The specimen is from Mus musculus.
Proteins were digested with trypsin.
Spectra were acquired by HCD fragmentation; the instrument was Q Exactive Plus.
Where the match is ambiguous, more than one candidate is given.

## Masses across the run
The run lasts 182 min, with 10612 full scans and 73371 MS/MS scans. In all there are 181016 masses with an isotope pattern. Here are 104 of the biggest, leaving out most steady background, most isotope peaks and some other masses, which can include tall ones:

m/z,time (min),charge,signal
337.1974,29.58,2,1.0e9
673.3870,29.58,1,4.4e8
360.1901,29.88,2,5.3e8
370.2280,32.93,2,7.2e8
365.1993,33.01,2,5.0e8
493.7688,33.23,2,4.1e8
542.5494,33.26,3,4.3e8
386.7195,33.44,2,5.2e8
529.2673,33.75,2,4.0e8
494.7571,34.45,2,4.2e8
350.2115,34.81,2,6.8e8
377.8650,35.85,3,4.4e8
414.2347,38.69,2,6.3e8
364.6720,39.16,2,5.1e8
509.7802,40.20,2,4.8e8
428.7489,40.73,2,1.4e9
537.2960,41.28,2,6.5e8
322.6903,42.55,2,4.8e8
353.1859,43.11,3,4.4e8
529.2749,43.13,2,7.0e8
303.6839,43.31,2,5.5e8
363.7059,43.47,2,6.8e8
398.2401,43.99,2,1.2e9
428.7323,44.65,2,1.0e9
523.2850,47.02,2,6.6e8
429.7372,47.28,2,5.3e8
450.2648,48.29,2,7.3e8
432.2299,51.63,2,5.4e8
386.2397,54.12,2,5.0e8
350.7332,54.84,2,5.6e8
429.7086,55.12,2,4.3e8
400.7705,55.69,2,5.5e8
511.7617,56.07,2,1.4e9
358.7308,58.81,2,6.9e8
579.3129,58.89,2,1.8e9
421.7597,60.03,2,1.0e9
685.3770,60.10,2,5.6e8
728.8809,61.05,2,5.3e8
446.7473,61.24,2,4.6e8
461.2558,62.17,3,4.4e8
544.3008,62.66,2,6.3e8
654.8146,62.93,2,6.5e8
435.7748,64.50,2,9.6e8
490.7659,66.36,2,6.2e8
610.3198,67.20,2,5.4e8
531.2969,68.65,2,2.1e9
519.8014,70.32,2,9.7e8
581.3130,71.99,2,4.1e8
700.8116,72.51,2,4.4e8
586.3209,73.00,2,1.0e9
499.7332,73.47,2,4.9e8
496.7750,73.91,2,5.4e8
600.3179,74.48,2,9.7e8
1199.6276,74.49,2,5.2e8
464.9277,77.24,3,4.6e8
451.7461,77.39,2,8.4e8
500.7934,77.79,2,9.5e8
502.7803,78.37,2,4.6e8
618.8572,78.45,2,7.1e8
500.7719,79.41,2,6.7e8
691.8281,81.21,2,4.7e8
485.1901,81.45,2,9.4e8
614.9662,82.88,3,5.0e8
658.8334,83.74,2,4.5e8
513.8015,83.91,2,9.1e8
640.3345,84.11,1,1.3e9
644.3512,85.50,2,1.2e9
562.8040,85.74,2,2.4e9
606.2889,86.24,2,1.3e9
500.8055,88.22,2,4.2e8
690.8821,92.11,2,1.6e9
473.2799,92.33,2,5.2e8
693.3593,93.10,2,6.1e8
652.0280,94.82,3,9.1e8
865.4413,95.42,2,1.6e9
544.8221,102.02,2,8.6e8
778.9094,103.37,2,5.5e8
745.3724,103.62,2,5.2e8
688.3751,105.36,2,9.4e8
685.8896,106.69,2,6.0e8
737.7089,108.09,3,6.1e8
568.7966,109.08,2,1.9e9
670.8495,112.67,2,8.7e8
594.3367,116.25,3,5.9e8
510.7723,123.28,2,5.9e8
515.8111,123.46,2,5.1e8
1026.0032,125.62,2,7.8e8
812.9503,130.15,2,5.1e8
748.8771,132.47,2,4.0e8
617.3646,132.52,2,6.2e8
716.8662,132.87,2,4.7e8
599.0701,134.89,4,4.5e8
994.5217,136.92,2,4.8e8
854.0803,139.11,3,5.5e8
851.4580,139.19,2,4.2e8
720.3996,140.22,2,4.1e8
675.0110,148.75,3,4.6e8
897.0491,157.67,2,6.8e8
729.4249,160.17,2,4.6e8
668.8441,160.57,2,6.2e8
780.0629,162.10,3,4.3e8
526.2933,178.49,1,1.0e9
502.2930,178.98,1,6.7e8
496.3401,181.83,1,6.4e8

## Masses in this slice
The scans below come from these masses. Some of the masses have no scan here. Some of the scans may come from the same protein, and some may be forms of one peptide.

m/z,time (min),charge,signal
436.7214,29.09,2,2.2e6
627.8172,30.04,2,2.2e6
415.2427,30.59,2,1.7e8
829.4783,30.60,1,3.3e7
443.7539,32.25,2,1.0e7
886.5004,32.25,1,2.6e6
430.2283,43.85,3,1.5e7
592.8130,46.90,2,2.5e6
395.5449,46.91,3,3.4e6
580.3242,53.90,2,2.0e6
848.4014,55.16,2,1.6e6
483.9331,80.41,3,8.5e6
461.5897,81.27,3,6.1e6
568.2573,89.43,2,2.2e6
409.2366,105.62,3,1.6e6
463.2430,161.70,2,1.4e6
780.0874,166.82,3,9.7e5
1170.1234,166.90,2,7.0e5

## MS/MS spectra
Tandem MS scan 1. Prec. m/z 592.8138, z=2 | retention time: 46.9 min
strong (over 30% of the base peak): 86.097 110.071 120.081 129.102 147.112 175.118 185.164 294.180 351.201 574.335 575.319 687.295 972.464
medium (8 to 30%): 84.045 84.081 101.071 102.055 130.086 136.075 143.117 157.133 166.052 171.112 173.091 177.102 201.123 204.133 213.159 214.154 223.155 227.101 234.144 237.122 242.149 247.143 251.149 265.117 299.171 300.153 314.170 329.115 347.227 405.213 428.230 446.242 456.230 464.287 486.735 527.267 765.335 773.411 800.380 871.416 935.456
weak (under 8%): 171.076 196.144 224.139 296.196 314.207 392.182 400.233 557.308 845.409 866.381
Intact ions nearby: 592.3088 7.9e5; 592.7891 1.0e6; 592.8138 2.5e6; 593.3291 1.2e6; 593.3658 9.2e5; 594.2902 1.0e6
Explained peaks: {"175.12": "y1 +R", "456.23": "y4 +SGH", "527.27": "y5 +A", "687.30": "y6 +C[Carbamidomethyl]", "800.38": "y7 +L", "871.42": "y8 +A", "972.46": "y9 +T", "486.74": "y9^2", "213.16": "b2 +LV", "314.21": "b3 +T", "392.18": "y7-17^2", "296.20": "b3-18", "185.16": "a2", "86.10": "Imm-L/I", "110.07": "Imm-H"}
ID: LVTALC[Carbamidomethyl]ASGHR
Certainty: 99%
Protein: Thymidylate kinase (Dtymk, P97930)

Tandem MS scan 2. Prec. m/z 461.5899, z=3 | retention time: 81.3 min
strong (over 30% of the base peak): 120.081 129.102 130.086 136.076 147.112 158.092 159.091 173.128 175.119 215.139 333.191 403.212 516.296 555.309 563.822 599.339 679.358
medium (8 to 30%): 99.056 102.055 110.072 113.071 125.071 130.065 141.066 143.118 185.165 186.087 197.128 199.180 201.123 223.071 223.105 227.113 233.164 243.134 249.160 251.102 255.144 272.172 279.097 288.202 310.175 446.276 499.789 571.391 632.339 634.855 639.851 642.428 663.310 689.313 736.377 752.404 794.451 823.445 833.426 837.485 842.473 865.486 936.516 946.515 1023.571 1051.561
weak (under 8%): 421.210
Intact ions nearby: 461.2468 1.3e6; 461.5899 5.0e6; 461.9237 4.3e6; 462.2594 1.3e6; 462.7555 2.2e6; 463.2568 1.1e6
Explained peaks: {"147.11": "y1 +K", "333.19": "y2 +W", "446.28": "y3 +L", "632.34": "y5 +GE", "842.47": "y7 +PL", "499.79": "y8^2 +R", "563.82": "y9^2 +Q", "599.34": "y10^2 +A", "634.86": "y11^2 +A", "186.09": "b2 +NA", "129.10": "y1-18", "130.09": "y1-17", "555.31": "y9-17^2", "158.09": "a2", "102.06": "Imm-E", "159.09": "Imm-W"}
ID: NAAQRPLGELWK
Certainty: 99%
Protein: Thymidylate kinase (Dtymk, P97930)

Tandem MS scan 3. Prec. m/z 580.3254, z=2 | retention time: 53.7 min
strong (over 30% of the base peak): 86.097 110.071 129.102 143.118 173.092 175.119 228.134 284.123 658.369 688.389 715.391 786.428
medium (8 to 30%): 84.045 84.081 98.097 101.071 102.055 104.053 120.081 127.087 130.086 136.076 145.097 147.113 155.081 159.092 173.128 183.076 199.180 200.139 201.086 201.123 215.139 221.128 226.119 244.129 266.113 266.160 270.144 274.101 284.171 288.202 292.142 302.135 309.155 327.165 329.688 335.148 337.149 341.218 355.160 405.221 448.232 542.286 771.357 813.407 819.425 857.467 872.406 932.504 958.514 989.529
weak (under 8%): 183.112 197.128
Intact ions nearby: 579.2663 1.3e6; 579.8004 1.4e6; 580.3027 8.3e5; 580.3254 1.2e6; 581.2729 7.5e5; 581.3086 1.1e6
Explained peaks: {"147.11": "y1 +K", "284.17": "y2 +H", "688.39": "y6", "819.43": "y7 +M", "932.50": "y8 +I", "989.53": "y9 +G", "228.13": "b2 +[Carbamidomethyl]-IG", "341.22": "b3 +I", "129.10": "y1-18", "130.09": "y1-17", "266.16": "y2-18", "143.12": "a1", "200.14": "a2", "292.14": "int(PGH)", "405.22": "int(PGHI)", "542.29": "int(PGHIH)", "84.08": "Imm-K-17", "86.10": "Imm-L/I", "104.05": "Imm-M", "110.07": "Imm-H"}
ID: [Carbamidomethyl]-IGIMPGHIHK
Certainty: 80%
Protein: Succinate--CoA ligase [ADP/GDP-forming] subunit alpha, mitochondrial (Suclg1, Q9WUM5), if the peptide is right

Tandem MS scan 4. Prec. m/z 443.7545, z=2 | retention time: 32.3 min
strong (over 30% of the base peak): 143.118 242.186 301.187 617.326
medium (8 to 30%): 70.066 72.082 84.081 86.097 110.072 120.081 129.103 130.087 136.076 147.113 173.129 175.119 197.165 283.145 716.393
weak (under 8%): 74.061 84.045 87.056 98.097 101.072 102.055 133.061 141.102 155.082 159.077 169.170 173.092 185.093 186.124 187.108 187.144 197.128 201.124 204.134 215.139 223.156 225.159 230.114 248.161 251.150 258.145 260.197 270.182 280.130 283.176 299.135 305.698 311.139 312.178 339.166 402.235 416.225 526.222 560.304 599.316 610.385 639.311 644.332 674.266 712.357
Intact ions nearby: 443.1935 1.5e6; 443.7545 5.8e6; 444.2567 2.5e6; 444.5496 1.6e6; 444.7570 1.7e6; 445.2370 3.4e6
Explained peaks: {"147.11": "y1 +K", "204.13": "y2 +G", "301.19": "y3 +P", "402.24": "y4 +T", "560.30": "y6 +GT", "617.33": "y7 +G", "716.39": "y8 +V", "270.18": "b2 +[Carbamidomethyl]-LV", "129.10": "y1-18", "130.09": "y1-17", "186.12": "y2-18", "187.11": "y2-17", "283.18": "y3-18", "599.32": "y7-18", "143.12": "a1", "242.19": "a2", "155.08": "int(PG)", "159.08": "int(GT)", "70.07": "Imm-P", "72.08": "Imm-V", "74.06": "Imm-T", "84.08": "Imm-K-17", "86.10": "Imm-L/I"}
ID: [Carbamidomethyl]-LVGGTTPGK
Certainty: 90%
Protein: Succinate--CoA ligase [ADP/GDP-forming] subunit alpha, mitochondrial (Suclg1, Q9WUM5)

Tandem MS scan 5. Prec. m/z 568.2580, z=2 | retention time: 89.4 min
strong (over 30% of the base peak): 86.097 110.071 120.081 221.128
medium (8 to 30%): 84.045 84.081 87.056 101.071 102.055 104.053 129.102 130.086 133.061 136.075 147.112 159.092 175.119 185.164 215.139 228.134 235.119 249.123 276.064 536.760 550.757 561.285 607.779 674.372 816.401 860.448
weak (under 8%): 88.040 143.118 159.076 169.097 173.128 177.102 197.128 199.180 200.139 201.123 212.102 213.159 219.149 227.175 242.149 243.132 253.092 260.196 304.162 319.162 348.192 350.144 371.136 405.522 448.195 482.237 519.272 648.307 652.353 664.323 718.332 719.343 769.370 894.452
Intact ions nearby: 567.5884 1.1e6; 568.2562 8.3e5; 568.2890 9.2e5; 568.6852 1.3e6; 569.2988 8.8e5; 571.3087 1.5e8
Explained peaks: {"147.11": "y1 +K", "319.16": "y3 +GD", "561.29": "y5 +IE", "674.37": "y6 +L", "860.45": "y7 +W", "276.06": "b2 +DC[Carbamidomethyl]", "129.10": "y1-18", "130.09": "y1-17", "88.04": "a1", "84.05": "Imm-E-18", "84.08": "Imm-K-17", "86.10": "Imm-L/I", "102.06": "Imm-E", "159.09": "Imm-W"}
ID: DC[Carbamidomethyl]WLIEGDK
Certainty: 90%
Protein: Protein ELFN1 (Elfn1, Q8C8T7) (or a close relative)

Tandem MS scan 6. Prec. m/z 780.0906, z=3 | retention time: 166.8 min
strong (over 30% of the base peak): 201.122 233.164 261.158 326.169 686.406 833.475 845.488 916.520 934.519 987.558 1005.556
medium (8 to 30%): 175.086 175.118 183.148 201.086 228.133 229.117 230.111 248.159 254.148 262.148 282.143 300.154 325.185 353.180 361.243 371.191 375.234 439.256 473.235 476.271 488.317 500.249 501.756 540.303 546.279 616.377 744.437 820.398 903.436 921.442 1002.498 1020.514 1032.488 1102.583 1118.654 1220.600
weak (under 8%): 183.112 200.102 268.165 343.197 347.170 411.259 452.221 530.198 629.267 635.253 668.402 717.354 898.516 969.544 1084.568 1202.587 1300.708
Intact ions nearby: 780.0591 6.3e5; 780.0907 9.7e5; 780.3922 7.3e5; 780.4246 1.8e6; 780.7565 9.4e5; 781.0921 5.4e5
Explained peaks: {"248.16": "y2 +TK", "361.24": "y3 +L", "476.27": "y4 +D", "686.41": "y6 +PL", "833.48": "y7 +F", "934.52": "y8 +T", "1005.56": "y9 +A", "261.16": "b2 +FL", "820.40": "b8", "921.44": "b9 +T", "1020.51": "b10 +V", "1220.60": "b12 +AE", "1300.71": "y12-18", "903.44": "b9-18", "1002.50": "b10-18", "1202.59": "b12-18", "233.16": "a2", "183.11": "int(LS-18)", "201.09": "int(AE)", "201.12": "int(LS)", "326.17": "int(PLD)", "343.20": "int(AATV)", "439.26": "int(PLDL)", "473.24": "int(FPLD)", "540.30": "int(PLDLT)"}
ID: FLLSGC[Carbamidomethyl]AATVAELATFPLDLTK
Certainty: 90%
Protein: Mitochondrial uncoupling protein 4 (Slc25a27, Q9D6D0)
Another precursor seems to contribute: EVAAFAQFGSDLDAATQQLLSR (3+, m/z 780.06): y1 175.12, b2 229.12, y2 262.15, b3 300.15, b4 371.19, y3 375.23, y4 488.32, y5 616.38, b7 717.35, y6 744.44, y8 916.52, y9 987.56, y10 1102.58

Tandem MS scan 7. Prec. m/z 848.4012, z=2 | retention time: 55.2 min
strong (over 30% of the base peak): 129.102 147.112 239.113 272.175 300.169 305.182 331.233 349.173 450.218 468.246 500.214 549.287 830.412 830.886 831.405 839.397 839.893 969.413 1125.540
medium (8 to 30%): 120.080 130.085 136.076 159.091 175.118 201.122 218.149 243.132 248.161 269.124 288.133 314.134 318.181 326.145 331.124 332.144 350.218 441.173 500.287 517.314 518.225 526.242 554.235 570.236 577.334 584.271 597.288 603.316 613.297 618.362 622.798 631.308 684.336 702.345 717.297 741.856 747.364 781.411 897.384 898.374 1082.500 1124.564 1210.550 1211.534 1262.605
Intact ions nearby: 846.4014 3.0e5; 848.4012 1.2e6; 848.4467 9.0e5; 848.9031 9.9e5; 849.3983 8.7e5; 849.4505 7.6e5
Explained peaks: {"147.11": "y1 +K", "248.16": "y2 +T", "305.18": "y3 +G", "468.25": "y4 +Y", "597.29": "y5 +E", "781.41": "y7 +AL", "1125.54": "y10 +SQQ[Deamidated]", "1262.61": "y11 +H", "129.10": "y1-18", "130.09": "y1-17", "622.80": "y11-18^2", "269.12": "b3-18", "554.24": "b5-17", "897.38": "b8-18", "898.37": "b8-17", "969.41": "b9-17", "1082.50": "b10-17", "1210.55": "b11-18", "1211.53": "b11-17", "839.40": "precursor-18^2", "839.89": "precursor-17^2", "120.08": "Imm-F", "136.08": "Imm-Y"}
ID: QGTFHSQQ[Deamidated]ALEYGTK
Certainty: 55%
Also possible: QGTFHSQ[Deamidated]QALEYGTK (prob. 45%)
Protein: Succinate--CoA ligase [ADP/GDP-forming] subunit alpha, mitochondrial (Suclg1, Q9WUM5)

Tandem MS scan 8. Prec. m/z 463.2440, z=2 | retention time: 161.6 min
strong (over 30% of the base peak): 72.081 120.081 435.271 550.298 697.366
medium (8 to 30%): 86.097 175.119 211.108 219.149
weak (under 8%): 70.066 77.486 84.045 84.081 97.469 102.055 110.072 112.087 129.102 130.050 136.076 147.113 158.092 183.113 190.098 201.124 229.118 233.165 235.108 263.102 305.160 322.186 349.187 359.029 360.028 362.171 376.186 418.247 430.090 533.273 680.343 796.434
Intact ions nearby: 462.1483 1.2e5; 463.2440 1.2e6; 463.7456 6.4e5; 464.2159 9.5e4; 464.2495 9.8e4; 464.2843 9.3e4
Explained peaks: {"175.12": "y1 +R", "322.19": "y2 +F", "435.27": "y3 +L", "550.30": "y4 +D", "697.37": "y5 +F", "349.19": "y5^2", "796.43": "y6 +V", "130.05": "b1 +[Acetyl]-S", "229.12": "b2 +V", "376.19": "b3 +F", "158.09": "y1-17", "305.16": "y2-17", "418.25": "y3-17", "533.27": "y4-17", "680.34": "y5-17", "211.11": "b2-18", "102.06": "a1", "201.12": "a2", "235.11": "int(FD-28)", "263.10": "int(FD)", "362.17": "int(VFD)", "72.08": "Imm-V", "86.10": "Imm-L/I", "112.09": "Imm-R-17", "120.08": "Imm-F"}
ID: [Acetyl]-SVFDLFR
Certainty: 99%
Protein: HCLS1-associated protein X-1 (Hax1, O35387)

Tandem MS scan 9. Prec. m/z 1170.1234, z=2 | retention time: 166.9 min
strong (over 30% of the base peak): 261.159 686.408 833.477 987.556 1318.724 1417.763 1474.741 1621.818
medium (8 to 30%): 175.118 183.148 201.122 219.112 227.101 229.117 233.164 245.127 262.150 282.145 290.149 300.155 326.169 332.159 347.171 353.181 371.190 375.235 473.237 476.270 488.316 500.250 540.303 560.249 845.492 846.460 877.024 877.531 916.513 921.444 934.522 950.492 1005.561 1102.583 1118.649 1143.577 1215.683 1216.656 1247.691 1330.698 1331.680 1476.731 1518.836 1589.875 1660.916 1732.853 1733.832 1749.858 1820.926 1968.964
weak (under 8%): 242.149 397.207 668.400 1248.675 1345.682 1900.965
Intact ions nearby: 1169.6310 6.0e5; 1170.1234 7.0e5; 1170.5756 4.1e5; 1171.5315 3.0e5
Explained peaks: {"476.27": "y4", "686.41": "y6 +PL", "833.48": "y7 +F", "934.52": "y8 +T", "1005.56": "y9 +A", "1118.65": "y10 +L", "1247.69": "y11 +E", "1318.72": "y12 +A", "1518.84": "y14 +TV", "1589.88": "y15 +A", "1660.92": "y16 +A", "1820.93": "y17 +C[Carbamidomethyl]", "261.16": "b2 +FL", "921.44": "b9", "668.40": "y6-18", "916.51": "y8-18", "987.56": "y9-18", "233.16": "a2", "201.12": "int(LS)", "229.12": "int(LD)", "245.13": "int(FP)", "282.15": "int(VAE-18)", "300.16": "int(VAE)", "326.17": "int(PLD)", "473.24": "int(FPLD)", "540.30": "int(PLDLT)"}
ID: FLLSGC[Carbamidomethyl]AATVAELATFPLDLTK at M+1
Certainty: 99%
Protein: Mitochondrial uncoupling protein 4 (Slc25a27, Q9D6D0)

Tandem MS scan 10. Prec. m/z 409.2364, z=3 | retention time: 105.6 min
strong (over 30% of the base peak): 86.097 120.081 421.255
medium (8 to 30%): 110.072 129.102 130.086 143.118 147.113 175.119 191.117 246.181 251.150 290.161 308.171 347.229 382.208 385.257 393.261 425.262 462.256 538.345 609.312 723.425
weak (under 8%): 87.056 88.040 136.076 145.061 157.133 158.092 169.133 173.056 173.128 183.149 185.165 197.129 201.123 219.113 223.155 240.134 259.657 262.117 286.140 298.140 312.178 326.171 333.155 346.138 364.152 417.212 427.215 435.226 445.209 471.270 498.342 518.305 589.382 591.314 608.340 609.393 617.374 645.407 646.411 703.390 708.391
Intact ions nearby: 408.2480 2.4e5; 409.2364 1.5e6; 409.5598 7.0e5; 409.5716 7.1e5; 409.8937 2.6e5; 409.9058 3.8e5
Explained peaks: {"147.11": "y1 +K", "246.18": "y2 +V", "347.23": "y3 +T", "462.26": "y4 +N[Deamidated]", "708.39": "y6 +VF", "251.15": "b2 +HL", "308.17": "b3 +G", "421.26": "b4 +L", "518.31": "b5 +P", "259.66": "b5^2", "617.37": "b6 +V", "129.10": "y1-18", "130.09": "y1-17", "591.31": "y5-18", "290.16": "b3-18", "223.16": "a2", "393.26": "a4", "589.38": "a6", "169.13": "int(PV-28)", "173.13": "int(TV-28)", "197.13": "int(PV)", "201.12": "int(TV)", "346.14": "int(FN[Deamidated]T-18)", "364.15": "int(FN[Deamidated]T)", "86.10": "Imm-L/I", "110.07": "Imm-H", "120.08": "Imm-F"}
ID: HLGLPVFN[Deamidated]TVK
Certainty: 99%
Protein: Succinate--CoA ligase [ADP/GDP-forming] subunit alpha, mitochondrial (Suclg1, Q9WUM5)

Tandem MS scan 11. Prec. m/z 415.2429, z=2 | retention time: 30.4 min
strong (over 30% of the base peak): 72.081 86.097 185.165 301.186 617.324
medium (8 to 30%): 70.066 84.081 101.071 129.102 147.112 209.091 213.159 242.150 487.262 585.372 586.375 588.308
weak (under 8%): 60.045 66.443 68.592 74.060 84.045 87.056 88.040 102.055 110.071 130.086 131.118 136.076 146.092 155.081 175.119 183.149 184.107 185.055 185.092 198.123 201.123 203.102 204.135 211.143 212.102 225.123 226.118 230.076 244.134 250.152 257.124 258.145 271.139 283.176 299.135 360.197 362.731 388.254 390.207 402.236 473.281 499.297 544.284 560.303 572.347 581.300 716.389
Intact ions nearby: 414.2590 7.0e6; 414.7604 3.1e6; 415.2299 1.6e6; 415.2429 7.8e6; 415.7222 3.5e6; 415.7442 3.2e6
Relative to scan 4, this peptide measures about 57.02 Da lighter. Recurring here: that scan's y1, y2, y3, y4, y6, y7 and y8. Shifted by that mass: that scan's b2 to 213.16.
Explained peaks: {"147.11": "y1 +K", "204.14": "y2 +G", "301.19": "y3 +P", "402.24": "y4 +T", "560.30": "y6 +GT", "617.32": "y7 +G", "716.39": "y8 +V", "213.16": "b2 +LV", "129.10": "y1-18", "130.09": "y1-17", "283.18": "y3-18", "185.17": "a2", "155.08": "int(PG)", "185.09": "int(TT-18)", "203.10": "int(TT)", "70.07": "Imm-P", "72.08": "Imm-V", "74.06": "Imm-T", "84.08": "Imm-K-17", "86.10": "Imm-L/I"}
ID: LVGGTTPGK
Certainty: 99%
Protein: Succinate--CoA ligase [ADP/GDP-forming] subunit alpha, mitochondrial (Suclg1, Q9WUM5)

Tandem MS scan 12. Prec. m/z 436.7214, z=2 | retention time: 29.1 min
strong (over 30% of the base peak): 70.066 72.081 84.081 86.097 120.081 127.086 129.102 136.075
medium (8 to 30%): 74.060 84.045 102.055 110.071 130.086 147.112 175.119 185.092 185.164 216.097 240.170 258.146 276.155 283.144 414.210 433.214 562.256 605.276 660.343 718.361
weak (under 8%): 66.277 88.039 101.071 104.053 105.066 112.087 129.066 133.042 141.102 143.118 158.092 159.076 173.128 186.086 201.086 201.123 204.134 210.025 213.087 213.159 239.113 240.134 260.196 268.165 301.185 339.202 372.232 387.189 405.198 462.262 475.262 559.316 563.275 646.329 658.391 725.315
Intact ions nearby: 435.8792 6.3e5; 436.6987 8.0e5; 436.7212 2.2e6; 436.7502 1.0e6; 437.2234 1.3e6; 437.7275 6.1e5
Explained peaks: {"147.11": "y1 +K", "276.16": "y2 +E", "405.20": "y3 +E", "605.28": "y5 +AE", "718.36": "y6 +I", "268.17": "b2 +[Carbamidomethyl]-PI", "339.20": "b3 +A", "129.10": "y1-18", "130.09": "y1-17", "258.15": "y2-18", "387.19": "y3-18", "127.09": "a1", "240.17": "a2", "70.07": "Imm-P", "84.05": "Imm-E-18", "84.08": "Imm-K-17", "86.10": "Imm-L/I", "102.06": "Imm-E"}
ID: [Carbamidomethyl]-PIAEEEK
Certainty: 85%
Protein: Mitochondrial uncoupling protein 4 (Slc25a27, Q9D6D0) (or a close relative)

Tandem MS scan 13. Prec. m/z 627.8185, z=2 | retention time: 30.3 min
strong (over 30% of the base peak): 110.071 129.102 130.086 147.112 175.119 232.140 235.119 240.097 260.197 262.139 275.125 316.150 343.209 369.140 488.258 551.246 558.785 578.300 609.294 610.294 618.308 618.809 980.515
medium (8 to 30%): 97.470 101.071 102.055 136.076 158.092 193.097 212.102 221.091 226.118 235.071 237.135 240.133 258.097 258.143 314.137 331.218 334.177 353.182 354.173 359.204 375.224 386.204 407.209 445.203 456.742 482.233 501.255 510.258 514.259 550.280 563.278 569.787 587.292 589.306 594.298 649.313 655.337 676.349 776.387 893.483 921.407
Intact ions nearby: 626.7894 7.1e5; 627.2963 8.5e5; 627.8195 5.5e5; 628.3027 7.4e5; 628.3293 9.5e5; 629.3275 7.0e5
Explained peaks: {"175.12": "y1 +R", "893.48": "y9", "980.52": "y10 +S", "275.13": "b2 +HH", "158.09": "y1-17", "550.28": "y11-18^2", "618.81": "precursor-18^2", "102.06": "Imm-E", "110.07": "Imm-H"}
ID: HHSVEAAPGPPR
Certainty: 75%
Also possible: HPTITDEERR at M+1 (prob. 5%)
Protein: Protein ELFN1 (Elfn1, Q8C8T7), if the peptide is right

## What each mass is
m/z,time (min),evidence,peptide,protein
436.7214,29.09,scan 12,[Carbamidomethyl]-PIAEEEK,Slc25a27 (or a close relative)
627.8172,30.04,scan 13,HHSVEAAPGPPR (uncertain),"Elfn1, if the peptide is right"
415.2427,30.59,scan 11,LVGGTTPGK,Suclg1
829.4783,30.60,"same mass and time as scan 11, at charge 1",LVGGTTPGK,Suclg1
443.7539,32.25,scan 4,[Carbamidomethyl]-LVGGTTPGK,Suclg1
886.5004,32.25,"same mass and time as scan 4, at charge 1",[Carbamidomethyl]-LVGGTTPGK,Suclg1
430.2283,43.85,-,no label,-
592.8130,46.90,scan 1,LVTALC[Carbamidomethyl]ASGHR,Dtymk
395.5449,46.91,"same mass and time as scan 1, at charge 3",LVTALC[Carbamidomethyl]ASGHR,Dtymk
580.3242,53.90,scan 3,[Carbamidomethyl]-IGIMPGHIHK (uncertain),"Suclg1, if the peptide is right"
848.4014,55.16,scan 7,QGTFHSQQ[Deamidated]ALEYGTK (site uncertain),Suclg1
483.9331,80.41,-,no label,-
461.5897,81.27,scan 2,NAAQRPLGELWK,Dtymk
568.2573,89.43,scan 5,DC[Carbamidomethyl]WLIEGDK,Elfn1 (or a close relative)
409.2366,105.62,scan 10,HLGLPVFN[Deamidated]TVK,Suclg1
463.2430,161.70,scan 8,[Acetyl]-SVFDLFR,Hax1
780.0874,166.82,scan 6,FLLSGC[Carbamidomethyl]AATVAELATFPLDLTK,Slc25a27
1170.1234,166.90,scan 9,FLLSGC[Carbamidomethyl]AATVAELATFPLDLTK at M+1,Slc25a27

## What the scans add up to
- Scans 1 and 2: 2 peptides of Thymidylate kinase (Dtymk, P97930). These scans cover residues 26-36 and 201-212 of its 212 residues.
- Scans 4, 7, 10 and 11: 3 peptides of Succinate--CoA ligase [ADP/GDP-forming] subunit alpha, mitochondrial (Suclg1, Q9WUM5). These scans cover residues 67-90 and 95-105 of its 346 residues. Scan 3 may belong here too.
- Scans 6, 9 and 12: 2 peptides of Mitochondrial uncoupling protein 4 (Slc25a27, Q9D6D0). These scans cover residues 2-8 and 22-43 of its 322 residues. 1 of the peptides could also come from a close relative.